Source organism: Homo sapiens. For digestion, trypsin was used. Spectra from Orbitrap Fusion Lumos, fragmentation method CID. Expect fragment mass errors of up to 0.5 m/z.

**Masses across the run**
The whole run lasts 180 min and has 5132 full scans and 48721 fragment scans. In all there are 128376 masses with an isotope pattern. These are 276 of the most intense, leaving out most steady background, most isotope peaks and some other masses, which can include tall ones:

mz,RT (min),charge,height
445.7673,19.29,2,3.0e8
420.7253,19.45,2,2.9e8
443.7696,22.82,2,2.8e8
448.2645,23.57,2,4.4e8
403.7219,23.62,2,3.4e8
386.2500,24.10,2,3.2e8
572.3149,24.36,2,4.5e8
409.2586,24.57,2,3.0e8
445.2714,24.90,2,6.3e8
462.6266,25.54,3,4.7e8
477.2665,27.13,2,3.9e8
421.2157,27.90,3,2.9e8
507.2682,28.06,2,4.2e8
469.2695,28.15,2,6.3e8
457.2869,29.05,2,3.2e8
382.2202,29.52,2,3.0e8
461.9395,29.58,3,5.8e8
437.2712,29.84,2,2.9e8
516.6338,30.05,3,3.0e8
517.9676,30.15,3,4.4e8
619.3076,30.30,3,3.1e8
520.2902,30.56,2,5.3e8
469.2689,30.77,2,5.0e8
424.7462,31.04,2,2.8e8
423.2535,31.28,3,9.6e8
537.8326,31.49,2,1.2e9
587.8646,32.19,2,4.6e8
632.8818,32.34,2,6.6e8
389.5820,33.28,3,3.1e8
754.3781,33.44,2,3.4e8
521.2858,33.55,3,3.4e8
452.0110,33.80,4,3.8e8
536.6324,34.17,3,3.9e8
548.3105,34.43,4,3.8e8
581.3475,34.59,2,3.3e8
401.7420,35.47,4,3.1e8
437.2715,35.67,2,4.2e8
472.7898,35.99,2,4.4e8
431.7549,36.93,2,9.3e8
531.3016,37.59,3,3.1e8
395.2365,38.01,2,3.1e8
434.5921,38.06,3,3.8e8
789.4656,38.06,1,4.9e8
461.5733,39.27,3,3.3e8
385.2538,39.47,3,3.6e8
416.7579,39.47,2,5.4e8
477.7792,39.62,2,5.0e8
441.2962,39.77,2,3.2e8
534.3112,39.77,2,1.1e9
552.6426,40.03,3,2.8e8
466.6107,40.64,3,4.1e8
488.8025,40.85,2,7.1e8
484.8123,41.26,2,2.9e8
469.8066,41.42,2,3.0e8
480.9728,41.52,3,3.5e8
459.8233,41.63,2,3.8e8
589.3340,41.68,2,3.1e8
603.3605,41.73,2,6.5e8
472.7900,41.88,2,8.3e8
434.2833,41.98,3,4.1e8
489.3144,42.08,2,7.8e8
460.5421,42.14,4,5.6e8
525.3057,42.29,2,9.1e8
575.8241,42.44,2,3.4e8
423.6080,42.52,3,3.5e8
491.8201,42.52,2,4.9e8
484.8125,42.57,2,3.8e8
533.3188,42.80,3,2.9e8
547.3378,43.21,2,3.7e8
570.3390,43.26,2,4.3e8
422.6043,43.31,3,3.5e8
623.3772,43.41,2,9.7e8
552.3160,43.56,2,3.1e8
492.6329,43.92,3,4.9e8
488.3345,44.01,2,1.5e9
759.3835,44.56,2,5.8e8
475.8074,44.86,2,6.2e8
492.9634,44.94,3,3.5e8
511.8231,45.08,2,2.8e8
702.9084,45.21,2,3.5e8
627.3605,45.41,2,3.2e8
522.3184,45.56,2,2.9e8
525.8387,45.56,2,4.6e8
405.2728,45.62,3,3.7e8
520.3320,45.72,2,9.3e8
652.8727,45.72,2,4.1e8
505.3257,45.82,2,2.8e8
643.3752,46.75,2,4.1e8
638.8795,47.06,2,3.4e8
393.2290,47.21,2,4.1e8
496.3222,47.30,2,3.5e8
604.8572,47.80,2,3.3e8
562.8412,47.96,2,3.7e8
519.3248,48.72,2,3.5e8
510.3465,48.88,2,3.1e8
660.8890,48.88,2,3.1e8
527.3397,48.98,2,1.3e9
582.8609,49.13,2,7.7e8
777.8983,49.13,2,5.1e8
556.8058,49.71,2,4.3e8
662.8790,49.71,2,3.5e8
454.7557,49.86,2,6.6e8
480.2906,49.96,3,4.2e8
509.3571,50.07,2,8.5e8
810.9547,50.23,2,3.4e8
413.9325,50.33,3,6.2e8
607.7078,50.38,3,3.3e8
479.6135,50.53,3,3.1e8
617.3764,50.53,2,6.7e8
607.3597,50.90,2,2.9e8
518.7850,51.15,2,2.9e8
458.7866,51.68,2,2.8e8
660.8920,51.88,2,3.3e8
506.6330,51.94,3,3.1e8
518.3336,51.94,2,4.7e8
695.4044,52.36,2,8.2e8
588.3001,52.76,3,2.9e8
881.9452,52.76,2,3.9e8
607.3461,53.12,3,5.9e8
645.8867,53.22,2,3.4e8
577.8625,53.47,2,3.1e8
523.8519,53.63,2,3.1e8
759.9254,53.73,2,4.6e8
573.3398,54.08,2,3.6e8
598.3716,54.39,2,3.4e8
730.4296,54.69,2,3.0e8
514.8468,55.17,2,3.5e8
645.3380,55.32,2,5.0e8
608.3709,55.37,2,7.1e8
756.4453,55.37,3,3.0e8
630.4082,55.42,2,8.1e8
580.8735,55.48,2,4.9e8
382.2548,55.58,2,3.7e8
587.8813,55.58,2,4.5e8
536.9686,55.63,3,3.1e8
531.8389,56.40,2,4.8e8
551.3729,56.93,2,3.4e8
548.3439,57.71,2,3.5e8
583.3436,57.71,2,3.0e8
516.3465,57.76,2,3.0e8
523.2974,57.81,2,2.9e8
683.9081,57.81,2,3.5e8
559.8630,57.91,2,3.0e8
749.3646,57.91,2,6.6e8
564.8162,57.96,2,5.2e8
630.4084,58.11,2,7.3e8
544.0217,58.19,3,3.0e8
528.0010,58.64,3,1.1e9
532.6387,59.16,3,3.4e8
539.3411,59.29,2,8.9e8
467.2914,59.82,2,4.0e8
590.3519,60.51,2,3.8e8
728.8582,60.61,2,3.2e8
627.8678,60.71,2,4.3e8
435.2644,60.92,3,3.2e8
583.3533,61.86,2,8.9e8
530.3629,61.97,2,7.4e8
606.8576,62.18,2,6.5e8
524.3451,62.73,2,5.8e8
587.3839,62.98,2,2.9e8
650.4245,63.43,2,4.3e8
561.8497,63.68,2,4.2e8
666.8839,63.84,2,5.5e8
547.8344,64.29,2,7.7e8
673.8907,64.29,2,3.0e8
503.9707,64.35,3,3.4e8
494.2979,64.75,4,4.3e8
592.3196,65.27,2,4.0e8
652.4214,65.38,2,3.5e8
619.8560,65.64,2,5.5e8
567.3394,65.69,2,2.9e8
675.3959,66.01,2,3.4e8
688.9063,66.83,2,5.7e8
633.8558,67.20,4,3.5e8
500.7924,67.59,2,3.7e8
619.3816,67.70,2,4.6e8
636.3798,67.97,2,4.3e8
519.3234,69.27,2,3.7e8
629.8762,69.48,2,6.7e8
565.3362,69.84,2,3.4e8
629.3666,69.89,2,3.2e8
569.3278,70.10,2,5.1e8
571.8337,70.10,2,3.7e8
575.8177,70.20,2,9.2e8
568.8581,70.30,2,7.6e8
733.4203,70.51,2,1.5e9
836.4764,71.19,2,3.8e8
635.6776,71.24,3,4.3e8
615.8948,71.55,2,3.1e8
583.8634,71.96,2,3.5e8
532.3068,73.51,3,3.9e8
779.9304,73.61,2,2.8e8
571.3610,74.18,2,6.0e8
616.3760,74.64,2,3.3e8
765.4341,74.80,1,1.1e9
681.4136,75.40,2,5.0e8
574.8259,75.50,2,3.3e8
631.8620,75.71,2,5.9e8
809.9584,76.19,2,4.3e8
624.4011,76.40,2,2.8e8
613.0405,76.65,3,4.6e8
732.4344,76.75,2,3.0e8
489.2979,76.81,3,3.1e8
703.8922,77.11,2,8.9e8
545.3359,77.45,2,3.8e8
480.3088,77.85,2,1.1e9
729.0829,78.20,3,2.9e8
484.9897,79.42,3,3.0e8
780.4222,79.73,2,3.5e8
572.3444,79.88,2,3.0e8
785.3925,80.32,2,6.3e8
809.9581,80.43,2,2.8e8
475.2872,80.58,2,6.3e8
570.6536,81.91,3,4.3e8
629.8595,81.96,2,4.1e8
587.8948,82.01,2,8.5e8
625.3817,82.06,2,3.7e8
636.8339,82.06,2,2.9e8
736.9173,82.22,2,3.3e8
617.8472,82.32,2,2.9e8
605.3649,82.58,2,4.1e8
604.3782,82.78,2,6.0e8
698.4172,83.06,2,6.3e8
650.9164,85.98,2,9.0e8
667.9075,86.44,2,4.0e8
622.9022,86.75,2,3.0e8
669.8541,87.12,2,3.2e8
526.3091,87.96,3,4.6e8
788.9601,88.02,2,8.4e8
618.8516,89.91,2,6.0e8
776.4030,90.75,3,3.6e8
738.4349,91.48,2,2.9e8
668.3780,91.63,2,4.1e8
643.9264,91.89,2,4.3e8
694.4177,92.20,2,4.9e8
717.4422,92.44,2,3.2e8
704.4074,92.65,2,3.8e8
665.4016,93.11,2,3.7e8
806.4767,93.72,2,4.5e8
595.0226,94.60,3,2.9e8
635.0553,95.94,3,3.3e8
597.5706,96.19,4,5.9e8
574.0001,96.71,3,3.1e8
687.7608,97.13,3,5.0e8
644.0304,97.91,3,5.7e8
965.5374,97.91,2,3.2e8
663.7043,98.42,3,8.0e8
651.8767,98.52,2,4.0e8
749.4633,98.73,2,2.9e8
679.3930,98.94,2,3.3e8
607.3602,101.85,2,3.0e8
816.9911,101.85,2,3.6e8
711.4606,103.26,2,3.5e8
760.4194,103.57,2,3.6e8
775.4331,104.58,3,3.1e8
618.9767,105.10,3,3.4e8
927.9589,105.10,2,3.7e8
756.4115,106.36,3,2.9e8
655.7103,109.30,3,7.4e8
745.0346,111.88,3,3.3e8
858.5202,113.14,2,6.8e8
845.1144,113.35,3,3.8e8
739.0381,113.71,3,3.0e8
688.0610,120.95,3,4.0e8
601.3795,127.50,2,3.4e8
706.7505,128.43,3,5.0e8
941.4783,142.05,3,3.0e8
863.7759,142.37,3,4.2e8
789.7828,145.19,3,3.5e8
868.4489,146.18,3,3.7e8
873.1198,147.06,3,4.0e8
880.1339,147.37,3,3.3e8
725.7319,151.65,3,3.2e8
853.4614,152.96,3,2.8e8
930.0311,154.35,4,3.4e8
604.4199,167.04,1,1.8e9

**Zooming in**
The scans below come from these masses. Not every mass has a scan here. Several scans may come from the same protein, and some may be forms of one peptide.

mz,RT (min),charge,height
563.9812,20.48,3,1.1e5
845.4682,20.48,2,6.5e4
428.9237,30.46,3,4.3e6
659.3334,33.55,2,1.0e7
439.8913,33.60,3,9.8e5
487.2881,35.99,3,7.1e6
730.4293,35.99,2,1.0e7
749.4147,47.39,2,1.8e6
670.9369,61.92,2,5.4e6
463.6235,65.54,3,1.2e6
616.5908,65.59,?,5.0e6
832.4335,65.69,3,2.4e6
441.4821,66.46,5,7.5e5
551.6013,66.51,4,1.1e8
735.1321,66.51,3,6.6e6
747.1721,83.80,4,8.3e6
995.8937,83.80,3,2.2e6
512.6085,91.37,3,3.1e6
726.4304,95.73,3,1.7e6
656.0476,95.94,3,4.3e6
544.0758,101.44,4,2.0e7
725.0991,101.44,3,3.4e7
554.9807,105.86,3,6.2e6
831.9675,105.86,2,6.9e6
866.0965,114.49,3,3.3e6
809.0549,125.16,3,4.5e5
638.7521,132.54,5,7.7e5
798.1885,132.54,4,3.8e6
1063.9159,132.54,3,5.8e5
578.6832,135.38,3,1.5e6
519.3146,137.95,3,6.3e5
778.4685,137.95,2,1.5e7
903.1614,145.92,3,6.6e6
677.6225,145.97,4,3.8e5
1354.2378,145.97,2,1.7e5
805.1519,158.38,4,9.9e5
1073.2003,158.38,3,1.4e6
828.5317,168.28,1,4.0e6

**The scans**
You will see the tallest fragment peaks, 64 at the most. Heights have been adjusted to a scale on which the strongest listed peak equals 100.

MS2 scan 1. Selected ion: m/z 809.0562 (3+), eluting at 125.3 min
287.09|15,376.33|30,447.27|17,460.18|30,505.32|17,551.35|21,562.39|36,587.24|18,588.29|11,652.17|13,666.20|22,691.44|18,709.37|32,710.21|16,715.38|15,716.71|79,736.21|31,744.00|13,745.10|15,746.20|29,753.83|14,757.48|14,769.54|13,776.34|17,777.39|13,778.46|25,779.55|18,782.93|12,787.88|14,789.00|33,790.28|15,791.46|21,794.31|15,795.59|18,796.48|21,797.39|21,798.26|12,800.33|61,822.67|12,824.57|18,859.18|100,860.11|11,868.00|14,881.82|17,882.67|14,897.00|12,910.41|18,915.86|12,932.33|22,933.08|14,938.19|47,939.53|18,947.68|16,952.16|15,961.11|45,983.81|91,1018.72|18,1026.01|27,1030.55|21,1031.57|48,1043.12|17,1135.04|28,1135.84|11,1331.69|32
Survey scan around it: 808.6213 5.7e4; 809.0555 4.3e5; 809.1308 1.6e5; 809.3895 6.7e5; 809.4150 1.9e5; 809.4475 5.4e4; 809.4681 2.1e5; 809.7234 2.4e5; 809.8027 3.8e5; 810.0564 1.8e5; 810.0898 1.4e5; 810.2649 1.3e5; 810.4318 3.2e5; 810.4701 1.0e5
Peaks accounted for: -
Hits: unknown

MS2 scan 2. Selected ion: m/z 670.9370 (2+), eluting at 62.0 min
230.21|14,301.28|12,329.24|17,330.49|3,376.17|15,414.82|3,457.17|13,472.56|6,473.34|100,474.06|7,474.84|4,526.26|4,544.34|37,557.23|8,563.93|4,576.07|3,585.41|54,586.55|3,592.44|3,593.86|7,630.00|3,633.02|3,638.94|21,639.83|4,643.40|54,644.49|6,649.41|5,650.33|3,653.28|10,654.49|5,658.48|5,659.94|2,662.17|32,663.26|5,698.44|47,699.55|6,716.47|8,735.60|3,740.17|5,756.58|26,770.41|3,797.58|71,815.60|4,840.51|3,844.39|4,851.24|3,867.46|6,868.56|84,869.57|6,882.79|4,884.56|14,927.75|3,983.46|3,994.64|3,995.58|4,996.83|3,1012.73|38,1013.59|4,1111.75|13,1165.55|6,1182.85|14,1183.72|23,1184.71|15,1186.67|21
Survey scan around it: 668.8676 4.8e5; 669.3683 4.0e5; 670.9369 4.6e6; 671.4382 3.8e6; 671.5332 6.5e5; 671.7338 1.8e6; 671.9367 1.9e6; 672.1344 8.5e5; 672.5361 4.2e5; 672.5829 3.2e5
Peaks accounted for:
- y1+ +K[TMT6plex], 376.17
- y2+ +P, 473.34
- y3+ +A, 544.34
- y4+ +V, 643.40
- y5+ +I, 756.58
- y6+ +Q, 884.56
- y7+ +Q, 1012.73
- b1+ +[TMT6plex]-V, 329.24
- b2+ +Q, 457.17
- b3+ +Q, 585.41
- b4+ +I, 698.44
- b5+ +V, 797.58
- b6+ +A, 868.56
- y6-NH3+, 867.46
- y7-H2O+, 994.64
- y7-NH3+, 995.58
- a1+, 301.28
- a3+, 557.23
- a6+, 840.51
- precursor-H2O++, 662.17
- b3+ 13C, 586.55
- y4+ 13C, 644.49
- b4+ 13C, 699.55
- b6+ 13C, 869.57
- y7+ 13C, 1013.59
Hits:
1. [TMT6plex]-VQQIVAPK[TMT6plex] | 99%

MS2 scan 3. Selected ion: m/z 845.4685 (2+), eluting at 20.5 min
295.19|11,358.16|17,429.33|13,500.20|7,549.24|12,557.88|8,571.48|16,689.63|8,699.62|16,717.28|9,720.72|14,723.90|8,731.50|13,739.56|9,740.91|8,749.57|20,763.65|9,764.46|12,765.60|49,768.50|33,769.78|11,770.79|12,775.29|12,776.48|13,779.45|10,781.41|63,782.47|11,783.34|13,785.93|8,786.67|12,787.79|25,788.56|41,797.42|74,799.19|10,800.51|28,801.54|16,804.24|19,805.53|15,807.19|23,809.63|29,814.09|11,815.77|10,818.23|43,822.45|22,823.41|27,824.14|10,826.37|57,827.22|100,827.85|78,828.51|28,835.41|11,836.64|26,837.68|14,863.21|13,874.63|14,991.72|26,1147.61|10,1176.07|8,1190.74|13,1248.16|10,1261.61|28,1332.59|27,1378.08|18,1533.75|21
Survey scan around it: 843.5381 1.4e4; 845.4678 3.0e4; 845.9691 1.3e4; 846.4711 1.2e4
Peaks accounted for:
- y6+, 776.48
- y8+ +TN, 991.72
- y10+ +AQ, 1190.74
- y11+ +A, 1261.61
- y12+ +A, 1332.59
- b1+ +[TMT6plex]-Q, 358.16
- b2+ +A, 429.33
- b3+ +A, 500.20
- b4+ +A, 571.48
- b6+ +QT, 800.51
- b6-NH3+, 783.34
- precursor-H2O++, 836.64
- b6+ 13C, 801.54
Hits:
1. [TMT6plex]-QAAAQTNSNAAGK[TMT6plex] | 85%

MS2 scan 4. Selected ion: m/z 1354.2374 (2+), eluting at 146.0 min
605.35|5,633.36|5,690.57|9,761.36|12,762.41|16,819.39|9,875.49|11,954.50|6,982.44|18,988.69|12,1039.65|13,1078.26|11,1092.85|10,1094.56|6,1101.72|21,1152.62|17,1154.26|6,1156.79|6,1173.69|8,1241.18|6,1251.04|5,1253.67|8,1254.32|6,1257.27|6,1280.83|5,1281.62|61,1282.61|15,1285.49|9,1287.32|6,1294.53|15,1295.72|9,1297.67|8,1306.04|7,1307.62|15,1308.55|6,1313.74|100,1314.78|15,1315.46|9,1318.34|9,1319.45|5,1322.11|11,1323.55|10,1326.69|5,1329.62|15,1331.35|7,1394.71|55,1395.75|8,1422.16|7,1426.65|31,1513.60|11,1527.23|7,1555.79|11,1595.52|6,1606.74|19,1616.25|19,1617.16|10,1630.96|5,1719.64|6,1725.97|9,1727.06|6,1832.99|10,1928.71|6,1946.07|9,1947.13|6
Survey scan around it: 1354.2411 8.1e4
Peaks accounted for:
- y4+, 690.57
- y5+ +A, 761.36
- y6+ +N, 875.49
- y7+ +L, 988.69
- y8+ +I, 1101.72
- y10+ +PD, 1313.74
- y11+ +I, 1426.65
- y12+ +E, 1555.79
- y14+ +GL, 1725.97
- y16+ +GY, 1946.07
- b3+ +[TMT6plex]-QQF, 633.36
- b4+ +E, 762.41
- b5+ +G, 819.39
- b6+ +Y, 982.44
- b7+ +G, 1039.65
- b8+ +L, 1152.62
- b9+ +E, 1281.62
- b10+ +I, 1394.71
- b12+ +PD, 1606.74
- b14+ +IL, 1832.99
- a3+, 605.35
- a6+, 954.50
- a9+, 1253.67
- b9+ 13C, 1282.61
- y10+ 13C, 1314.78
- b10+ 13C, 1395.75
- y14+ 13C, 1727.06
Hits:
1. [TMT6plex]-QQFEGYGLEIPDILNASNLK[TMT6plex] | 99%

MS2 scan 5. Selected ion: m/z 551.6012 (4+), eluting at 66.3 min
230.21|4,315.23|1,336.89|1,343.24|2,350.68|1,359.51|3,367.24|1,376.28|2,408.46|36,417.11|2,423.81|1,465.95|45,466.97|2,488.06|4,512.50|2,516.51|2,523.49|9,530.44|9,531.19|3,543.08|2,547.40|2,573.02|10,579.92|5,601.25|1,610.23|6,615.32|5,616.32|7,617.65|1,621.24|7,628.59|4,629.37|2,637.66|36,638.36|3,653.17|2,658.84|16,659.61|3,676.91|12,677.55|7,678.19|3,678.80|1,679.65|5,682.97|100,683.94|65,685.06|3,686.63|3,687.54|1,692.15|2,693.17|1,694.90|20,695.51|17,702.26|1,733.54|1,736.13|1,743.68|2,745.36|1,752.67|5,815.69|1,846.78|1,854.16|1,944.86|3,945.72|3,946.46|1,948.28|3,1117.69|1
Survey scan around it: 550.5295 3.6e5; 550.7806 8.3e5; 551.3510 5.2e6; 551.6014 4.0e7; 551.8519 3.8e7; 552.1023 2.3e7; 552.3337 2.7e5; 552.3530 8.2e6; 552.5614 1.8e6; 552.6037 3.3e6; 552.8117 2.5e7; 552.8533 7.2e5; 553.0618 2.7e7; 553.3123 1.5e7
Peaks accounted for:
- y1+ +K[TMT6plex], 376.28
- y4++ +QLK[TMT6plex], 488.06
- y5++ +A, 523.49
- y6++ +V, 573.02
- y7++ +E, 637.66
- y8++ +D, 694.90
- y9++ +D, 752.67
- y10+++ +K[TMT6plex], 621.24
- b3++ +[TMT6plex]-LK[TMT6plex]D, 408.46
- b4++ +D, 465.95
- b5++ +E, 530.44
- b6++ +V, 579.92
- b8++ +AQ, 679.65
- y7-H2O++, 628.59
Hits:
1. [TMT6plex]-LK[TMT6plex]DDEVAQLK[TMT6plex]K[TMT6plex] | 99%

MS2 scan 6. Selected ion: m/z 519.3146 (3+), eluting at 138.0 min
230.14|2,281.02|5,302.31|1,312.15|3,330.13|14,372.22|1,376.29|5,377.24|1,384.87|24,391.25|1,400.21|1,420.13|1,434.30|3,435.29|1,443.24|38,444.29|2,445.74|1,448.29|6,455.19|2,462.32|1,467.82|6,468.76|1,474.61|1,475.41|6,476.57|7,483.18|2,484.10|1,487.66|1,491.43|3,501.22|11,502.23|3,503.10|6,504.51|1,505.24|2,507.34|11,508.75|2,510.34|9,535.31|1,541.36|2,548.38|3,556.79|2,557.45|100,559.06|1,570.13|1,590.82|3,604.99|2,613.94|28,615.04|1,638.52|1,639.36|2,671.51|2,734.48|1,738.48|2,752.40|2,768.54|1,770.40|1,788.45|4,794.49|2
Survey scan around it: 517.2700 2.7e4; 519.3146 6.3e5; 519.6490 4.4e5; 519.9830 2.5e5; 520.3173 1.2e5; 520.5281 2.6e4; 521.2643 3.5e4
Peaks accounted for:
- y1+ +K[TMT6plex], 376.29
- y2+ +V, 475.41
- y5++ +PPV, 384.87
- y8++ +PFT, 557.45
- y9++ +L, 613.94
- b3+ +[Acetyl]-SSI, 330.13
- b7+, 788.45
- b11++, 590.82
- y8-H2O++, 548.38
- b3-H2O+, 312.15
- b8-H2O++, 434.30
- b4+ or b8++, 443.24
- y1+ 13C, 377.24
Hits:
1. [Acetyl]-SSILPFTPPVVK[TMT6plex] | 99%

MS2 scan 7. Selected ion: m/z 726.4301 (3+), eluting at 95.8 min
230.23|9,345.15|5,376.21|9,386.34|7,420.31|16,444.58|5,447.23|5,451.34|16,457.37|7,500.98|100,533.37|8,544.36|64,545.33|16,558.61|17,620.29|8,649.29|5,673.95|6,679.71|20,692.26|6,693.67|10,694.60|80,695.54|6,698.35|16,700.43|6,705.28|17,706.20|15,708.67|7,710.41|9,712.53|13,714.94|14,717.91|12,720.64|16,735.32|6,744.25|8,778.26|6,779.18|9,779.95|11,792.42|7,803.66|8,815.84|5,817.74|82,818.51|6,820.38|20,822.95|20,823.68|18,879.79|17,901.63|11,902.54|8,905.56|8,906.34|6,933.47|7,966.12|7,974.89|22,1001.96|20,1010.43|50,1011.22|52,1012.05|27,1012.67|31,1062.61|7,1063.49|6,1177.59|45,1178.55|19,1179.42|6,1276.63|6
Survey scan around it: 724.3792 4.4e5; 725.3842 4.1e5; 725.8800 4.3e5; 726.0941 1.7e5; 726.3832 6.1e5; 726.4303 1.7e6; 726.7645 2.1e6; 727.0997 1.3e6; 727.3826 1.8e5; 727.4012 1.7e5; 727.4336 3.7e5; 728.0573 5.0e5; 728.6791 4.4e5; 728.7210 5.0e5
Peaks accounted for:
- y1+ +K[TMT6plex], 376.21
- y2+ +A, 447.23
- y3+ +P, 544.36
- y4++ +K[TMT6plex], 451.34
- y5++ +V, 500.98
- y6++ +D, 558.61
- y8++ +IE, 679.71
- y9++ +E, 744.25
- y10++ +A, 779.95
- y11++ +S, 822.95
- y12++ +L, 879.79
- b1+ +[TMT6plex]-W[Trp->Kynurenin], 420.31
- b2+ +L, 533.37
- b3+ +S, 620.29
- b5+ +AE, 820.38
- b6+ +I, 933.47
- b7+ +E, 1062.61
- b8+ +D, 1177.59
- b9+ +V, 1276.63
- b10++ +K[TMT6plex], 817.74
- a5+, 792.42
- y4+ or b12++, 901.63
- precursor-H2O+++, 720.64
- y3+ 13C, 545.33
- b7+ 13C, 1063.49
- b8+ 13C, 1178.55
Hits:
1. [TMT6plex]-W[Trp->Kynurenin]LSAEIEDVK[TMT6plex]PAK[TMT6plex] | 90%

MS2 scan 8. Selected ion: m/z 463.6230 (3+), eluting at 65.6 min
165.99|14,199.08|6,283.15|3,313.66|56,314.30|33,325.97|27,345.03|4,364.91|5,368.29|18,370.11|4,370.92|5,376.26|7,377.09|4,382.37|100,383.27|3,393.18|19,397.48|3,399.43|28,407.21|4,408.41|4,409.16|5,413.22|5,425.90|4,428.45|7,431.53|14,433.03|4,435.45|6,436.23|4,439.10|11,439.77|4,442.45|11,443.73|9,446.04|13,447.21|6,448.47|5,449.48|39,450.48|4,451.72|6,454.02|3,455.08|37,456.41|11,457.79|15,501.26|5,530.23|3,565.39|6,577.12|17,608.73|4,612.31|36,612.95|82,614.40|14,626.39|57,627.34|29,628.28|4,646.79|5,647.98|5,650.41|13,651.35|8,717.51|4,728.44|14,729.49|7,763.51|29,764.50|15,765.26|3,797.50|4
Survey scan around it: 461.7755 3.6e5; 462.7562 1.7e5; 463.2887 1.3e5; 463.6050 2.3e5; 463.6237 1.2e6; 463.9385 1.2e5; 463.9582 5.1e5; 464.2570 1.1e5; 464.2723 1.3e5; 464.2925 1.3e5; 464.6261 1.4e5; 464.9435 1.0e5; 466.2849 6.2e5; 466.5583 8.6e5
Peaks accounted for:
- y6+, 626.39
- y6++, 313.66
- b4+, 650.41
- b4++, 325.97
- b5+ +L, 763.51
- b5++, 382.37
- y6+ 13C, 627.34
- b5+ 13C, 764.50
Hits:
1. [TMT6plex]-HGLLLPASPVR | 70%

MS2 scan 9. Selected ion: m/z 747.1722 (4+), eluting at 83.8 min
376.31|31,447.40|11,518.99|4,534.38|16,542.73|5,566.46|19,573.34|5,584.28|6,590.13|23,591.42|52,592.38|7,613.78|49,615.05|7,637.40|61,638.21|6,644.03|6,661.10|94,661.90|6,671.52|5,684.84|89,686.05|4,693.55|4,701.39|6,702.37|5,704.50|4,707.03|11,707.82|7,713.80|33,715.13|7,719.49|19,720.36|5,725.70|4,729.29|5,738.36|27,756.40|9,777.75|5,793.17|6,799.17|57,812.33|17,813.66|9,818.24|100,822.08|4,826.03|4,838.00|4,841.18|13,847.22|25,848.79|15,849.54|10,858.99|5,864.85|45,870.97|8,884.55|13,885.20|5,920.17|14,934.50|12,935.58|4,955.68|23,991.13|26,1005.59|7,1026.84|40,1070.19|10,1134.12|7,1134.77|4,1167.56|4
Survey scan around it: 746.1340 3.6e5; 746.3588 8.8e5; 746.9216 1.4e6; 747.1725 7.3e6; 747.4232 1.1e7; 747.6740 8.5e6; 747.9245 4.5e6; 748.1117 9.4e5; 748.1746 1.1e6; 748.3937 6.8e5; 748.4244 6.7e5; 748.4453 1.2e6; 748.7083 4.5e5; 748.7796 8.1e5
Peaks accounted for:
- y1+ +K[TMT6plex], 376.31
- y2+ +A, 447.40
- y3+ +S, 534.38
- y4+ +G, 591.42
- y5+ +Q, 719.49
- y7+ +SQ, 934.50
- y8+ +A, 1005.59
- b8++, 671.52
- b9++ +A, 707.03
- b12++ +AAA, 813.66
- b14++ +AA, 884.55
- b15++ +A, 920.17
- b16++ +A, 955.68
- b17++ +A, 991.13
- b18++ +A, 1026.84
- b19++ +S, 1070.19
- y4-H2O+, 573.34
- y5-H2O+, 701.39
- y4+ 13C, 592.38
- y5+ 13C, 720.36
- y7+ 13C, 935.58
Hits:
1. [TMT6plex]-DK[TMT6plex]LAQQQAAAAAAAAAAASQQGSAK[TMT6plex] | 99%

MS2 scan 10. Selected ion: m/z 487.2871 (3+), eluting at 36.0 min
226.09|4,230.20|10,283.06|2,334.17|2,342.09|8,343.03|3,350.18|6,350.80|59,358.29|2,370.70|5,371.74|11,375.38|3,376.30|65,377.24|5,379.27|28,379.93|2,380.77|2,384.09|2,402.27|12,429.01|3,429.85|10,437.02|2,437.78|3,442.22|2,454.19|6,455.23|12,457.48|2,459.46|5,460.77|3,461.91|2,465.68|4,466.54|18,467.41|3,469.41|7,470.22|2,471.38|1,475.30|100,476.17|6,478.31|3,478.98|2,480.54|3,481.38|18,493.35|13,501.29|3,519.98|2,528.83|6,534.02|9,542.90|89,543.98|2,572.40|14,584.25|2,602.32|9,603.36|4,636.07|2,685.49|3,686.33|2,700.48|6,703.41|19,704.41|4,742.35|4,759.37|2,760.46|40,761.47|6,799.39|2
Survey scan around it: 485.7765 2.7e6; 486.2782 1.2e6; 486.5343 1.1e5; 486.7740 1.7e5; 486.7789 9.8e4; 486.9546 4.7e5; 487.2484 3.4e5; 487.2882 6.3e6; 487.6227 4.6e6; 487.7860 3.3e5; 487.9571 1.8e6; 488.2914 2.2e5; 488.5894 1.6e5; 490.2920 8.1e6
Peaks accounted for:
- y1+ +K[TMT6plex], 376.30
- y2+ +V, 475.30
- y4+ +PQ, 700.48
- y4++, 350.80
- y5++ +G, 379.27
- b3+ +[TMT6plex]-EAA, 501.29
- b4+ +T, 602.32
- b5+ +T, 703.41
- b6+ +G, 760.46
- b6++, 380.77
- b8++ +PQ, 493.35
- b9++ +V, 542.90
- y1-H2O+, 358.29
- b6-H2O++, 371.74
- b9-H2O++, 534.02
- a2+, 402.27
- precursor-H2O+++, 481.38
- y1+ 13C, 377.24
- y2+ 13C, 476.17
- b5+ 13C, 704.41
- b6+ 13C, 761.47
Hits:
1. [TMT6plex]-EAATTGPQVK[TMT6plex] | 99%

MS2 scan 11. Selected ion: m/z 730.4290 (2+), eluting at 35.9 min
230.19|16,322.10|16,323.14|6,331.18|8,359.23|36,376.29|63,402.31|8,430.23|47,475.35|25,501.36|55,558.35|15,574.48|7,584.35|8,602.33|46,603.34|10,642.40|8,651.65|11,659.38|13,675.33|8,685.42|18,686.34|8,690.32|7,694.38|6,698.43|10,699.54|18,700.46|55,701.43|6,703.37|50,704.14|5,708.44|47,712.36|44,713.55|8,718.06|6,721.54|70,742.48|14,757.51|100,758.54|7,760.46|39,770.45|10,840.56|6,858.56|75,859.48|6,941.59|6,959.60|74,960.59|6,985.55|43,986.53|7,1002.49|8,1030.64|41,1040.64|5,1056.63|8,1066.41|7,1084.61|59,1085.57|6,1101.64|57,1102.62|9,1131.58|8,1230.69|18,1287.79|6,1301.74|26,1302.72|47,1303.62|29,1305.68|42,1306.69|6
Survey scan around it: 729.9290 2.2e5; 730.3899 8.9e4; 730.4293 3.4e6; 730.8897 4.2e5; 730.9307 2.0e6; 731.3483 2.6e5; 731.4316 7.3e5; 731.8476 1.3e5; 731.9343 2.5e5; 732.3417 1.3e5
The same neutral mass as scan 10, at another charge and at about the same time. The peaks in common include that scan's b3+, b4+, b5+, b6+, y1+, y2+ and y4+.
Peaks accounted for:
- y1+ +K[TMT6plex], 376.29
- y2+ +V, 475.35
- y4+ +PQ, 700.46
- y5+ +G, 757.51
- y6+ +T, 858.56
- y7+ +T, 959.60
- y8+ +A, 1030.64
- y9+ +A, 1101.64
- b1+ +[TMT6plex]-E, 359.23
- b2+ +A, 430.23
- b3+ +A, 501.36
- b4+ +T, 602.33
- b5+ +T, 703.37
- b6+ +G, 760.46
- b8+ +PQ, 985.55
- b9+ +V, 1084.61
- y6-H2O+, 840.56
- y7-H2O+, 941.59
- b4-H2O+, 584.35
- b5-H2O+, 685.42
- b6-H2O+, 742.48
- a1+, 331.18
- a2+, 402.31
- a4+, 574.48
- a5+, 675.33
- a9+, 1056.63
- precursor-H2O++, 721.54
- b5-H2O+ 13C, 686.34
- y4+ 13C, 701.43
- y5+ 13C, 758.54
- y6+ 13C, 859.48
- y7+ 13C, 960.59
- b8+ 13C, 986.53
- b9+ 13C, 1085.57
- y9+ 13C, 1102.62
Hits:
1. [TMT6plex]-EAATTGPQVK[TMT6plex] | 99%

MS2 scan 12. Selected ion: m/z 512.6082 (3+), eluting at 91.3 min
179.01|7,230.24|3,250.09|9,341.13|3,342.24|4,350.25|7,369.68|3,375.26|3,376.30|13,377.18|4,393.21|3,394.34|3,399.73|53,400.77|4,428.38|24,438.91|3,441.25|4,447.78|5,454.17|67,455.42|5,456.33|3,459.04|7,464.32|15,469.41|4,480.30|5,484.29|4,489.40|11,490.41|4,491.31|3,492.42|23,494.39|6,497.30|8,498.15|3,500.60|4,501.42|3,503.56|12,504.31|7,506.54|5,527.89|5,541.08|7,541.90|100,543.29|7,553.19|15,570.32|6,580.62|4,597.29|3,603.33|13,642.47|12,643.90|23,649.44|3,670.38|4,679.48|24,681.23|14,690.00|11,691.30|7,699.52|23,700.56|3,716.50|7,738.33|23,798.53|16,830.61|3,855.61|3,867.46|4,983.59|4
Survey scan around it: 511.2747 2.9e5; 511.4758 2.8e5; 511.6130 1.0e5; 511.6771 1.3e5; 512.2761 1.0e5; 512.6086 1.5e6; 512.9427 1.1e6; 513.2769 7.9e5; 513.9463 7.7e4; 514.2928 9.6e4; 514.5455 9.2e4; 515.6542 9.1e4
Peaks accounted for:
- y1+ +C[Carbamidomethyl], 179.01
- y2+ +A, 250.09
- y4+ +GM[Oxidation], 454.17
- y5+ +V, 553.19
- y6+ +Q, 681.23
- y7+ +G, 738.33
- b3+ +[TMT6plex]-ITV, 543.29
- b4+ +V, 642.47
- b5+ +G, 699.52
- b6+ +V, 798.53
- b6++, 399.73
- b7+ +G, 855.61
- b7++, 428.38
- b8+ +Q, 983.59
- b8++, 492.42
- b9++ +V, 541.90
- b10++ +G, 570.32
- b11++ +M[Oxidation], 643.90
- b12++ +A, 679.48
- b5+ 13C, 700.56
Hits:
1. [TMT6plex]-ITVVGVGQVGM[Oxidation]AC[Carbamidomethyl] | 99%

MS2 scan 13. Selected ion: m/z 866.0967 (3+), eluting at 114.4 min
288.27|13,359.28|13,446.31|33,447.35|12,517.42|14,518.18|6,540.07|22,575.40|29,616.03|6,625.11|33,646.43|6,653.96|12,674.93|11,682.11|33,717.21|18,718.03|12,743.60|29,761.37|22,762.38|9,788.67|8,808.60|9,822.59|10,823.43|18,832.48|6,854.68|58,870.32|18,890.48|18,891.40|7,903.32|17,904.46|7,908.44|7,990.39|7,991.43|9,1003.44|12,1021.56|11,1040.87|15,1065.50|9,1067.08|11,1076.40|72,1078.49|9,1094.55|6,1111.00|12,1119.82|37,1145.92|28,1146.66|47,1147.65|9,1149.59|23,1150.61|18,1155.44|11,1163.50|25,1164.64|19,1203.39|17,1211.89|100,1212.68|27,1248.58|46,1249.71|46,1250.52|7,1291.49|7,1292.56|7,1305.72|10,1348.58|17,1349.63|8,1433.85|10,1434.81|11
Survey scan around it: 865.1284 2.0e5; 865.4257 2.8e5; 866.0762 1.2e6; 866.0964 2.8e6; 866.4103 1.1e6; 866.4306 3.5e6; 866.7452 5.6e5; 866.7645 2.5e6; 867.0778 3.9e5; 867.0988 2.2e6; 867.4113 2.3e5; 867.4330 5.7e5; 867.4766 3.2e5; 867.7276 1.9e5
Peaks accounted for:
- y2+ +LR, 288.27
- y3+ +A, 359.28
- y4+ +S, 446.31
- y5+ +A, 517.42
- y7+ +DE, 761.37
- y9+ +LE, 1003.44
- y10+ +C[Carbamidomethyl], 1163.50
- y12+ +GA, 1291.49
- y13+ +G, 1348.58
- y13++, 674.93
- b6+, 908.44
- b7+ +L, 1021.56
- b8+ +G, 1078.49
- b9+ +A, 1149.59
- b9++, 575.40
- b10+ +V, 1248.58
- b10++, 625.11
- b11+ +G, 1305.72
- b12++ +G, 682.11
- b13+ +A, 1433.85
- b18++, 1040.87
- b19++ +A, 1076.40
- b20++ +S, 1119.82
- b21++ +A, 1155.44
- b22++ +L, 1211.89
- b19-H2O++, 1067.08
- y8+ or b6-H2O+, 890.48
- y4+ 13C, 447.35
- y7+ 13C, 762.38
- b9+ 13C, 1150.61
- y10+ 13C, 1164.64
- y13+ 13C, 1349.63
- b13+ 13C, 1434.81
Hits:
1. [TMT6plex]-LAYTDDLGAVGGAC[Carbamidomethyl]LEDEASALR | 99%

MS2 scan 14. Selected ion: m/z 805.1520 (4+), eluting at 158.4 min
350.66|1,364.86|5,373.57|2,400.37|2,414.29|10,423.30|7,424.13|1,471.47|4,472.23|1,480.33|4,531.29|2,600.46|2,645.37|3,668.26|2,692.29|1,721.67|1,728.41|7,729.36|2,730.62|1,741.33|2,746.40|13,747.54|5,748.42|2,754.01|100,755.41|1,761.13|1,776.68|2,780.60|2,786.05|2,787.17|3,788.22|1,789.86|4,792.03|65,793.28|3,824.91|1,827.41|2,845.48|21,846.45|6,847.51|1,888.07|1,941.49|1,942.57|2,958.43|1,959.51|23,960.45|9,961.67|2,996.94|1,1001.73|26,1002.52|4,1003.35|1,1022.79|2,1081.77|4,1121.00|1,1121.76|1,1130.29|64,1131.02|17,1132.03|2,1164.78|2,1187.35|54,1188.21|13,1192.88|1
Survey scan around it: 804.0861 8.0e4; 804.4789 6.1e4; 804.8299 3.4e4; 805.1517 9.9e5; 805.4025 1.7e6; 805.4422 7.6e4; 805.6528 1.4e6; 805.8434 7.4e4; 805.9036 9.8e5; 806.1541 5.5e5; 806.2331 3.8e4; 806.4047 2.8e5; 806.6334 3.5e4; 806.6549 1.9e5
Peaks accounted for:
- y17++, 1001.73
- y17+++, 668.26
- y18++ +C[Carbamidomethyl], 1081.77
- y19++ +P, 1130.29
- y19+++, 754.01
- y20++ +N, 1187.35
- y20+++, 792.03
- b3+ +[TMT6plex]-ATE, 531.29
- b4+ +N, 645.37
- b5+ +T, 746.40
- b6+ +V, 845.48
- b7+ +N, 959.51
- b5-H2O+, 728.41
- b7-NH3+, 942.57
- b5+ 13C, 747.54
- b6+ 13C, 846.45
- b7+ 13C, 960.45
Hits:
1. [TMT6plex]-ATENTVNPC[Carbamidomethyl]PDDTLISFLPLAHMFER | 90%

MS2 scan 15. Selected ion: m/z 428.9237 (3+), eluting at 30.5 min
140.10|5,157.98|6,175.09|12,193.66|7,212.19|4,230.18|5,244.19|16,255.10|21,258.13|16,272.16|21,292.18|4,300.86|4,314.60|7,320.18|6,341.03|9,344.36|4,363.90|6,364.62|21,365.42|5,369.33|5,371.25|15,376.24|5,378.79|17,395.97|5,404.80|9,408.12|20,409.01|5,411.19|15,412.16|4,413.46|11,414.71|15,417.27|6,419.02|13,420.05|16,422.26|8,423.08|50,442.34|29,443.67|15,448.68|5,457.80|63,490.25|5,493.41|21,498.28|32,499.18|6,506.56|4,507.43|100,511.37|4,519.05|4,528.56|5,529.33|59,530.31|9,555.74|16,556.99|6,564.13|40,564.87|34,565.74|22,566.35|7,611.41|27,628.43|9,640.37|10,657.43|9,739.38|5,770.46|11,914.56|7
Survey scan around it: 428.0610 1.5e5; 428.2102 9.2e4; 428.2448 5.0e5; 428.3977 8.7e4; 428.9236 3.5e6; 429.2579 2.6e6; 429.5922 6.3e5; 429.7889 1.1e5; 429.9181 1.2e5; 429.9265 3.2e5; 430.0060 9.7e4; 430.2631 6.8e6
Peaks accounted for:
- y1+ +R, 175.09
- y2+ +P, 272.16
- y3+ +V, 371.25
- y4+ +A, 442.34
- y5+ +S, 529.33
- y6+ +Q, 657.43
- y7+ +L, 770.46
- b1++ +[TMT6plex]-R, 193.66
- b2++ +E, 258.13
- b3+ +L, 628.43
- b4++ +Q, 378.79
- b5++ +S, 422.26
- b6+ +A, 914.56
- b6++, 457.80
- b7++ +V, 507.43
- b8++ +P, 555.74
- y2-NH3+, 255.10
- y6-NH3+, 640.37
- b3-NH3+, 611.41
- b5-H2O++, 413.46
- b7-H2O++ or b2-NH3+, 498.28
- precursor-H2O+++, 423.08
- y5+ 13C, 530.31
Hits:
1. [TMT6plex]-RELQSAVPR | 99%

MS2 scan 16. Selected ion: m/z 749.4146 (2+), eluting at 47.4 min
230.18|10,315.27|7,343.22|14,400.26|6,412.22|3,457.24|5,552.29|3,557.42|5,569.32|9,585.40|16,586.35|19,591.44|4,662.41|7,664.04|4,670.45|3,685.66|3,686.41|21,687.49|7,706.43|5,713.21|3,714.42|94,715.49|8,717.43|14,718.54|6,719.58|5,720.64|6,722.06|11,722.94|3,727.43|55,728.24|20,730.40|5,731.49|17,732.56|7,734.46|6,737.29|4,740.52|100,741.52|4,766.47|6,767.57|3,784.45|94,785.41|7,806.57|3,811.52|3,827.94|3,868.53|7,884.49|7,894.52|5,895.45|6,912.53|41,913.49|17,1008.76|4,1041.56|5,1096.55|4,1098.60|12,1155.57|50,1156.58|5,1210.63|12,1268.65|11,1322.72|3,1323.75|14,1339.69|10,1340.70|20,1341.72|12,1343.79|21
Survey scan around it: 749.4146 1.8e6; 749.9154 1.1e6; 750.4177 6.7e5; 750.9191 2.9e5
Peaks accounted for:
- y5+, 586.35
- y7+ +PT, 784.45
- y8+ +E, 913.49
- y9+ +Q, 1041.56
- y10+ +G, 1098.60
- y11+ +G, 1155.57
- b1+ +[TMT6plex]-L, 343.22
- b2+ +G, 400.26
- b4+ +GQ, 585.40
- b5+ +E, 714.42
- b6+ +P, 811.52
- b7+ +T, 912.53
- b9+ +PS, 1096.55
- b10+ +N, 1210.63
- b11+ +I, 1323.75
- y6-NH3+, 670.45
- y7-H2O+, 766.47
- b7-H2O+, 894.52
- a1+, 315.27
- a4+, 557.42
- a5+, 686.41
- a7+, 884.49
- y5-NH3+ or y11-H2O++, 569.32
- precursor-H2O++, 740.52
- b5+ 13C, 715.49
- y7-H2O+ 13C, 767.57
- y7+ 13C, 785.41
- y11+ 13C, 1156.58
Hits:
1. [TMT6plex]-LGGQEPTPSNIR | 99%

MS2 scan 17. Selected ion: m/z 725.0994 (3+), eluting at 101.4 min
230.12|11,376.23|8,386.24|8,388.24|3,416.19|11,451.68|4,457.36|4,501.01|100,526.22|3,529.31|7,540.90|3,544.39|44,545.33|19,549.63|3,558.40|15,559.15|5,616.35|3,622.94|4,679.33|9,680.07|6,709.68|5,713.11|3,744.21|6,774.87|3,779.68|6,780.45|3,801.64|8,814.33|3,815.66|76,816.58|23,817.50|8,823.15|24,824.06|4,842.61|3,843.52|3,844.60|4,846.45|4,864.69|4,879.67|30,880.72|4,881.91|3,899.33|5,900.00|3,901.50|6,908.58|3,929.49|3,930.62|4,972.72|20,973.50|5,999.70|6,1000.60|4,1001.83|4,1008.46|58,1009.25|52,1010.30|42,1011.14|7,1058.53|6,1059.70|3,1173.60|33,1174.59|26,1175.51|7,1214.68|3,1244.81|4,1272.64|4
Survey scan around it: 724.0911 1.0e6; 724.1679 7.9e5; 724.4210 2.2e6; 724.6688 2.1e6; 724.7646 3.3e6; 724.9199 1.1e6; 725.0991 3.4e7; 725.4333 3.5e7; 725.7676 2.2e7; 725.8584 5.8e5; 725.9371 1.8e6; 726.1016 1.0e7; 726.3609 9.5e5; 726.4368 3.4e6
Compared with scan 7, the neutral mass is about 3.99 Da lighter. The peaks in common include scan 7's y1+, y3+, y5++, y6++, y8++, y10++, y11++ and y12++. Shifted by that mass: scan 7's b1+ to 416.19, b2+ to 529.31, b3+ to 616.35, b6+ to 929.49, b7+ to 1058.53.
Peaks accounted for:
- y1+ +K[TMT6plex], 376.23
- y3+ +PA, 544.39
- y5++ +VK[TMT6plex], 501.01
- y6++ +D, 558.40
- y7+ +E, 1244.81
- y7++, 622.94
- y8++ +I, 679.33
- y10++ +AE, 779.68
- y11++ +S, 823.15
- y12++ +L, 879.67
- b1+ +[TMT6plex]-W, 416.19
- b2+ +L, 529.31
- b3+ +S, 616.35
- b6+ +AEI, 929.49
- b7+ +E, 1058.53
- b8+ +D, 1173.60
- b9+ +V, 1272.64
- b10++ +K[TMT6plex], 815.66
- a1+, 388.24
- y3+ 13C, 545.33
- b7+ 13C, 1059.70
- b8+ 13C, 1174.59
Hits:
1. [TMT6plex]-WLSAEIEDVK[TMT6plex]PAK[TMT6plex] | 99%

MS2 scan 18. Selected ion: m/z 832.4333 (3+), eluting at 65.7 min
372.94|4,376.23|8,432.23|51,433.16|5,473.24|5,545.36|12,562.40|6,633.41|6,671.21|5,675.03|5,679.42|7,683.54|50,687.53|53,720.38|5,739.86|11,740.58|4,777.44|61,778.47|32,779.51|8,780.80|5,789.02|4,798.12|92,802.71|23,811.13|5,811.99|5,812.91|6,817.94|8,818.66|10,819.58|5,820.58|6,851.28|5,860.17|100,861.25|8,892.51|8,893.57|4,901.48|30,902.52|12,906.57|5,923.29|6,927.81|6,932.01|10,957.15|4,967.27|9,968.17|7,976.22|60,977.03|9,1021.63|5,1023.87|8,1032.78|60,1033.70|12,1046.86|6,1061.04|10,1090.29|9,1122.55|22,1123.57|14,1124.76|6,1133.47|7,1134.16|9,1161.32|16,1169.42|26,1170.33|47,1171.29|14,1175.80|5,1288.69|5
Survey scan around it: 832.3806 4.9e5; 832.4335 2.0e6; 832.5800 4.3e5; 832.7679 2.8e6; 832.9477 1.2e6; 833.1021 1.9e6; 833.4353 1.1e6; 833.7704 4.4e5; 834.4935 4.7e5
Peaks accounted for:
- y1+ +K[TMT6plex], 376.23
- y2+ +W, 562.40
- y3+ +A, 633.41
- y4+ +S, 720.38
- y5+ +G, 777.44
- y6+ +D, 892.51
- y7+ +E, 1021.63
- y8+ +T, 1122.55
- y10++ +K[TMT6plex]D, 798.12
- y14++, 976.22
- y15++ +L, 1032.78
- y16++ +D, 1090.29
- b2+ +[TMT6plex]-SD, 432.23
- b7+, 901.48
- b9++ +K[TMT6plex]D, 687.53
- b11++ +TE, 802.71
- b12++ +D, 860.17
- b14++ +GS, 932.01
- y10-H2O++, 789.02
- b3+ or y2-NH3+, 545.36
- y14-H2O++ or b15++, 967.27
- b2+ 13C, 433.16
- y5+ 13C, 778.47
- y6+ 13C, 893.57
- b7+ 13C, 902.52
- y8+ 13C, 1123.57
Hits:
1. [TMT6plex]-SDLPGSDK[TMT6plex]DTEDGSAWK[TMT6plex] | 99%

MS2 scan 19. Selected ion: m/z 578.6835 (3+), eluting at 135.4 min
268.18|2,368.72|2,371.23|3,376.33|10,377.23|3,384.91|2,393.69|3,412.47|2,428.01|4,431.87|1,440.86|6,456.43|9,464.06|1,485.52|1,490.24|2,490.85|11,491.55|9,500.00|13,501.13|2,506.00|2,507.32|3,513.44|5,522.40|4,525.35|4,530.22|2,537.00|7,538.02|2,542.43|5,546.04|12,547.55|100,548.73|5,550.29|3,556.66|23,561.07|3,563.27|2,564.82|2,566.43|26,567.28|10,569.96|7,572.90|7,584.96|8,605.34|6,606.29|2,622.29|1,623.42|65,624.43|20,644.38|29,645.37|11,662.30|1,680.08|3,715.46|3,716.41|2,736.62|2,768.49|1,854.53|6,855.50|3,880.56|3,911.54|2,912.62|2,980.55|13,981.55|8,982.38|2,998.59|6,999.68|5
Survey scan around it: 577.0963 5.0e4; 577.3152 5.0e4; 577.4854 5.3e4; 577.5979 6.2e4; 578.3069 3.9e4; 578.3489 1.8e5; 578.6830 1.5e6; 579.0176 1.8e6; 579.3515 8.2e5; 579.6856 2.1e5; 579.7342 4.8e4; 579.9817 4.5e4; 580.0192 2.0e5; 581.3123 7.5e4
Peaks accounted for:
- y1+ +K[TMT6plex], 376.33
- y2+ +W[Trp->Kynurenin], 566.43
- y3+ +G, 623.42
- y6+ +GSL, 880.56
- y6++, 440.86
- y8++ +PL, 546.04
- b4+, 644.38
- b6+ +PL, 854.53
- b7+ +G, 911.54
- b7++, 456.43
- b8+ +S, 998.59
- b8++, 500.00
- b9++ +L, 556.66
- b10++ +G, 584.96
- y3-H2O+, 605.34
- b8-H2O+, 980.55
- b8-H2O++, 490.85
- b9-H2O++, 547.55
- y2+ 13C, 567.28
- y3-H2O+ 13C, 606.29
- y3+ 13C, 624.43
- b4+ 13C, 645.37
- b6+ 13C, 855.50
- b8-H2O+ 13C, 981.55
- b8+ 13C, 999.68
Hits:
1. [TMT6plex]-FGPIPLGSLGW[Trp->Kynurenin]K[TMT6plex] | 90%

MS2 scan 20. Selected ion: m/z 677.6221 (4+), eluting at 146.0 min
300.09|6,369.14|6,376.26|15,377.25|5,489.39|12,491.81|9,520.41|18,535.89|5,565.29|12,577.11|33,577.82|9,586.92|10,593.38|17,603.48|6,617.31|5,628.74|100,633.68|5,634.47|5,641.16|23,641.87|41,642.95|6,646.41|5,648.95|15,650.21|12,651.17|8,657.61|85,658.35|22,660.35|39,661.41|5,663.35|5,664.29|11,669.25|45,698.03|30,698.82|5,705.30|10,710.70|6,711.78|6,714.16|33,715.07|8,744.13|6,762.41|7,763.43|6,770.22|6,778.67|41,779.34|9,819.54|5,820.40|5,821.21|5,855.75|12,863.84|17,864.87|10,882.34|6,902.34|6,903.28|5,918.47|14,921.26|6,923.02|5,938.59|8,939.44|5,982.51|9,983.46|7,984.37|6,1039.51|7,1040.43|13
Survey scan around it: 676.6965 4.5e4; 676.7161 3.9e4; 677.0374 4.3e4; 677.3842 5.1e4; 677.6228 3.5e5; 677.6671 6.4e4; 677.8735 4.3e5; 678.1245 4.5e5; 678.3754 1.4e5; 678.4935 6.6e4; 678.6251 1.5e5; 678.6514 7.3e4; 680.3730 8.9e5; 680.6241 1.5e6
The same neutral mass as scan 4, at another charge and at about the same time. The peaks in common include that scan's b4+, b5+, b6+ and b7+.
Peaks accounted for:
- y1+ +K[TMT6plex], 376.26
- y2+ +L, 489.39
- y3+ +N, 603.48
- y10++, 657.61
- y11++ +I, 714.16
- y12++ +E, 778.67
- y14++ +GL, 863.84
- b4+, 762.41
- b5+ +G, 819.54
- b6+ +Y, 982.51
- b6++, 491.81
- b7+ +G, 1039.51
- b7++, 520.41
- b10++ +LEI, 698.03
- y1+ 13C, 377.25
- b6+ 13C, 983.46
Hits:
1. [TMT6plex]-QQFEGYGLEIPDILNASNLK[TMT6plex] | 99%

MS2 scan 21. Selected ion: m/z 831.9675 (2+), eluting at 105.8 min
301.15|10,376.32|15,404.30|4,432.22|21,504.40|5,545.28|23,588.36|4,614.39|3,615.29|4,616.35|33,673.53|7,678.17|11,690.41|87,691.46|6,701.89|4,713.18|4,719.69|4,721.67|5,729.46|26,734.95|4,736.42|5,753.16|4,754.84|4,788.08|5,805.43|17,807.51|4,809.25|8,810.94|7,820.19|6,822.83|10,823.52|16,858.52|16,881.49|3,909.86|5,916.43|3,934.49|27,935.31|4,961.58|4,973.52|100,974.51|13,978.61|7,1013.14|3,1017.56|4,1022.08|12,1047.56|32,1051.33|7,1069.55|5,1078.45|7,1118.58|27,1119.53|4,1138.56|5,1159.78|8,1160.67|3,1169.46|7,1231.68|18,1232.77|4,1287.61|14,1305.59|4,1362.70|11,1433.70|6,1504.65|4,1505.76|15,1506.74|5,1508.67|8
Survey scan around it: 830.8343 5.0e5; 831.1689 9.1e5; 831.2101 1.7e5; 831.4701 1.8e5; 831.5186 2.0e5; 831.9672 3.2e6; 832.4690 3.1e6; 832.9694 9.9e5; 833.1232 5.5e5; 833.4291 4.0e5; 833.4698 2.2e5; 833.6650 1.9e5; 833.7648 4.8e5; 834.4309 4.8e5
Peaks accounted for:
- y1+ +K[TMT6plex], 376.32
- y2+ +Q, 504.40
- y3+ +W, 690.41
- y4+ +D, 805.43
- y5+ +E, 934.49
- y6+ +I, 1047.56
- y7+ +A, 1118.58
- y8+ +L, 1231.68
- y9+ +M, 1362.70
- b1+ +[TMT6plex]-A, 301.15
- b2+ +M, 432.22
- b3+ +L, 545.28
- b4+ +A, 616.35
- b5+ +I, 729.46
- b6+ +E, 858.52
- b7+ +D, 973.52
- b9+ +WQ, 1287.61
- y5-H2O+, 916.43
- a2+, 404.30
- a4+, 588.36
- precursor-H2O++, 822.83
- y3+ 13C, 691.46
- y5+ 13C, 935.31
- b7+ 13C, 974.51
- y7+ 13C, 1119.53
- y8+ 13C, 1232.77
Hits:
1. [TMT6plex]-AMLAIEDWQK[TMT6plex] | 99%

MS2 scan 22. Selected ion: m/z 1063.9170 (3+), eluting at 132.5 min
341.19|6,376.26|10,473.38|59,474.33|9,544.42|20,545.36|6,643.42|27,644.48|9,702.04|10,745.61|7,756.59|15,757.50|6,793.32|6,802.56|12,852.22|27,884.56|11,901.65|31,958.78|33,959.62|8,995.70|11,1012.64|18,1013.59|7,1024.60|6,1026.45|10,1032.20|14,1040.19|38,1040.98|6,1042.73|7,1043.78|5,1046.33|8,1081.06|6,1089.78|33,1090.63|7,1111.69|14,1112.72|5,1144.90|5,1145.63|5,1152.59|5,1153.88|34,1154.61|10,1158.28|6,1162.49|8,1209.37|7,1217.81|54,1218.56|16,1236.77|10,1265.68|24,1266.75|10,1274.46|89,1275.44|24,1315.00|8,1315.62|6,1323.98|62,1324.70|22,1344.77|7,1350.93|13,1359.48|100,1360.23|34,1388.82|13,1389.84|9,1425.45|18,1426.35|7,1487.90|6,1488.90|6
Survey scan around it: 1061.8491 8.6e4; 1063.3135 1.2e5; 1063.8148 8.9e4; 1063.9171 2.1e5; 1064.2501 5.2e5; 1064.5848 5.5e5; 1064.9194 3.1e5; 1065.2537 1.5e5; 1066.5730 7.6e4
Relative to scan 2, this peptide measures about 1848.87 Da heavier. Recurring here: scan 2's y1+, y2+, y3+, y4+, y5+, y6+ and y7+.
Peaks accounted for:
- y1+ +K[TMT6plex], 376.26
- y2+ +P, 473.38
- y3+ +A, 544.42
- y4+ +V, 643.42
- y5+ +I, 756.59
- y6+ +Q, 884.56
- y7+ +Q, 1012.64
- y8+ +V, 1111.69
- y10+ +NY, 1388.82
- y11+ +V, 1487.90
- b8+, 1024.60
- b9+ +Q, 1152.59
- b10+ +L, 1265.68
- b11++ +H, 702.04
- b12++ +S, 745.61
- b13++ +N, 802.56
- b14++ +V, 852.22
- b15++ +V, 901.65
- b16++ +N, 958.78
- b17++ +Y, 1040.19
- b18++ +V, 1089.78
- b19++ +Q, 1153.88
- b20++ +Q, 1217.81
- b21++ +I, 1274.46
- b22++ +V, 1323.98
- b23++ +A, 1359.48
- y7-NH3+, 995.70
- y2+ 13C, 474.33
- y3+ 13C, 545.36
- y4+ 13C, 644.48
- y5+ 13C, 757.50
- y7+ 13C, 1013.59
- y8+ 13C, 1112.72
- b10+ 13C, 1266.75
- y10+ 13C, 1389.84
- y11+ 13C, 1488.90
Hits:
1. [TMT6plex]-ETFASTASQLHSNVVNYVQQIVAPK[TMT6plex] | 99%

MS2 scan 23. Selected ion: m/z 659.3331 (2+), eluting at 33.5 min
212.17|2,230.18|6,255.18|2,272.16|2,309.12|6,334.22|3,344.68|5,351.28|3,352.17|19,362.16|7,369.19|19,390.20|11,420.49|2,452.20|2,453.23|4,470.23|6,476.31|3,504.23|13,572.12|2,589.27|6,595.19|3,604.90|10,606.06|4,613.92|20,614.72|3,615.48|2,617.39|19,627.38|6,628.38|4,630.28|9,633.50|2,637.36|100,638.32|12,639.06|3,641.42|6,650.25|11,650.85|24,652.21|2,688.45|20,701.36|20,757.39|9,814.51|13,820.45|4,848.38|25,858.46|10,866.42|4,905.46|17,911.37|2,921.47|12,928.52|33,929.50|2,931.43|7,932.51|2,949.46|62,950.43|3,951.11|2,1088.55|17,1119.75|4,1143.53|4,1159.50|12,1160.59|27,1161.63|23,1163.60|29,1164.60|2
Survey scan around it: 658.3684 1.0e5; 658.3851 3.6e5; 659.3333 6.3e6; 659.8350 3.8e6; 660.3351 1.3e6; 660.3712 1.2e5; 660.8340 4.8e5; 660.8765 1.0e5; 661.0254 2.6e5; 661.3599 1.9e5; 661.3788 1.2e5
Peaks accounted for:
- y2+ +PR, 272.16
- y3+ +P, 369.19
- y4+ +T, 470.23
- y5+ +C[Carbamidomethyl], 630.28
- y6+ +A, 701.36
- y7+ +L, 814.51
- y8+ +N, 928.52
- b1+ +[TMT6plex]-C[Carbamidomethyl], 390.20
- b2+ +N, 504.23
- b3+ +L, 617.39
- b4+ +A, 688.45
- b5+ +C[Carbamidomethyl], 848.38
- b6+ +T, 949.46
- b8+ +PP, 1143.53
- y2-NH3+, 255.18
- y3-NH3+, 352.17
- y4-H2O+, 452.20
- y4-NH3+, 453.23
- y8-NH3+, 911.37
- b6-H2O+, 931.43
- a1+, 362.16
- a2+, 476.31
- a3+, 589.27
- a5+, 820.45
- a6+, 921.47
- precursor-H2O++, 650.25
- y8+ 13C, 929.50
- b6+ 13C, 950.43
Hits:
1. [TMT6plex]-C[Carbamidomethyl]NLAC[Carbamidomethyl]TPPR | 99%

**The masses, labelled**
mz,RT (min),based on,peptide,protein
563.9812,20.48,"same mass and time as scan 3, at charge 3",[TMT6plex]-QAAAQTNSNAAGK[TMT6plex],SERBP1
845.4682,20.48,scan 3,[TMT6plex]-QAAAQTNSNAAGK[TMT6plex],SERBP1
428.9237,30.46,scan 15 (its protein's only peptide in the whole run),[TMT6plex]-RELQSAVPR,BYSL (rests on one peptide)
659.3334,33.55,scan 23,[TMT6plex]-C[Carbamidomethyl]NLAC[Carbamidomethyl]TPPR,BAG6
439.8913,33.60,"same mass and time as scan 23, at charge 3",[TMT6plex]-C[Carbamidomethyl]NLAC[Carbamidomethyl]TPPR,BAG6
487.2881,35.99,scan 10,[TMT6plex]-EAATTGPQVK[TMT6plex],ZC3H18
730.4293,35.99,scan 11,[TMT6plex]-EAATTGPQVK[TMT6plex],ZC3H18
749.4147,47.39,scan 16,[TMT6plex]-LGGQEPTPSNIR,BAG6
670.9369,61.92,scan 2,[TMT6plex]-VQQIVAPK[TMT6plex],RNPEP
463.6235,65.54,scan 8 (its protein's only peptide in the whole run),[TMT6plex]-HGLLLPASPVR (uncertain),"PABIR1, if the peptide is right (rests on one peptide)"
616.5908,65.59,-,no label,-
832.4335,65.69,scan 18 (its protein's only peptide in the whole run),[TMT6plex]-SDLPGSDK[TMT6plex]DTEDGSAWK[TMT6plex],NHERF2 (rests on one peptide)
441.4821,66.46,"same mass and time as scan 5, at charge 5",[TMT6plex]-LK[TMT6plex]DDEVAQLK[TMT6plex]K[TMT6plex],LDHB
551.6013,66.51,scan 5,[TMT6plex]-LK[TMT6plex]DDEVAQLK[TMT6plex]K[TMT6plex],LDHB
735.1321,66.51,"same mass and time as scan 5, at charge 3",[TMT6plex]-LK[TMT6plex]DDEVAQLK[TMT6plex]K[TMT6plex],LDHB
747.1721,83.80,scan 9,[TMT6plex]-DK[TMT6plex]LAQQQAAAAAAAAAAASQQGSAK[TMT6plex],TBL1XR1
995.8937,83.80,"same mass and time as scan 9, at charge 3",[TMT6plex]-DK[TMT6plex]LAQQQAAAAAAAAAAASQQGSAK[TMT6plex],TBL1XR1
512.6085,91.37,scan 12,[TMT6plex]-ITVVGVGQVGM[Oxidation]AC[Carbamidomethyl],LDHB
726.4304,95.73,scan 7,[TMT6plex]-W[Trp->Kynurenin]LSAEIEDVK[TMT6plex]PAK[TMT6plex],NDUFA9
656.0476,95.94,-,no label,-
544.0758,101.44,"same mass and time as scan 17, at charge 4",[TMT6plex]-WLSAEIEDVK[TMT6plex]PAK[TMT6plex],NDUFA9
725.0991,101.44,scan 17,[TMT6plex]-WLSAEIEDVK[TMT6plex]PAK[TMT6plex],NDUFA9
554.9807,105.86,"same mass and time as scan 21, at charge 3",[TMT6plex]-AMLAIEDWQK[TMT6plex],EHBP1L1 (or a close relative)
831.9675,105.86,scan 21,[TMT6plex]-AMLAIEDWQK[TMT6plex],EHBP1L1 (or a close relative)
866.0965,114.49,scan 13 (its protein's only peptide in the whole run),[TMT6plex]-LAYTDDLGAVGGAC[Carbamidomethyl]LEDEASALR,WIPI2 (rests on one peptide)
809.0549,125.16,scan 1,no label,-
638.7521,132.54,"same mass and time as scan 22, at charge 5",[TMT6plex]-ETFASTASQLHSNVVNYVQQIVAPK[TMT6plex],RNPEP
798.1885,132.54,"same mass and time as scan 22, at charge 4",[TMT6plex]-ETFASTASQLHSNVVNYVQQIVAPK[TMT6plex],RNPEP
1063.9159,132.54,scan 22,[TMT6plex]-ETFASTASQLHSNVVNYVQQIVAPK[TMT6plex],RNPEP
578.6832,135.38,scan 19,[TMT6plex]-FGPIPLGSLGW[Trp->Kynurenin]K[TMT6plex],NDUFA9
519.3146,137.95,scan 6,[Acetyl]-SSILPFTPPVVK[TMT6plex],SMAD2
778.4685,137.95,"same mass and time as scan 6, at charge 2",[Acetyl]-SSILPFTPPVVK[TMT6plex],SMAD2
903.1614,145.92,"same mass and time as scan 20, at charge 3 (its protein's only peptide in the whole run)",[TMT6plex]-QQFEGYGLEIPDILNASNLK[TMT6plex],TMA16 (rests on one peptide)
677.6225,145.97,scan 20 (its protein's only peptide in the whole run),[TMT6plex]-QQFEGYGLEIPDILNASNLK[TMT6plex],TMA16 (rests on one peptide)
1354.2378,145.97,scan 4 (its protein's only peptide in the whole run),[TMT6plex]-QQFEGYGLEIPDILNASNLK[TMT6plex],TMA16 (rests on one peptide)
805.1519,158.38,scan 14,[TMT6plex]-ATENTVNPC[Carbamidomethyl]PDDTLISFLPLAHMFER,ACSL1
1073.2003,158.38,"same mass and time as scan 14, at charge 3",[TMT6plex]-ATENTVNPC[Carbamidomethyl]PDDTLISFLPLAHMFER,ACSL1
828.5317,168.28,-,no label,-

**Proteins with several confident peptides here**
- Scans 2 and 22: 2 peptides of Aminopeptidase B (RNPEP, Q9H4A4). These scans cover residues 624-648 of its 650 residues.
- Scans 5 and 12: 2 peptides of L-lactate dehydrogenase B chain (LDHB, P07195). These scans cover residues 24-36 and 309-319 of its 334 residues.
- Scans 7, 17 and 19: 2 peptides of NADH dehydrogenase [ubiquinone] 1 alpha subcomplex subunit 9, mitochondrial (NDUFA9, Q16795). These scans cover residues 223-234 and 361-373 of its 377 residues.
- Scans 16 and 23: 2 peptides of Large proline-rich protein BAG6 (BAG6, P46379). These scans cover residues 345-353 and 794-805 of its 1132 residues.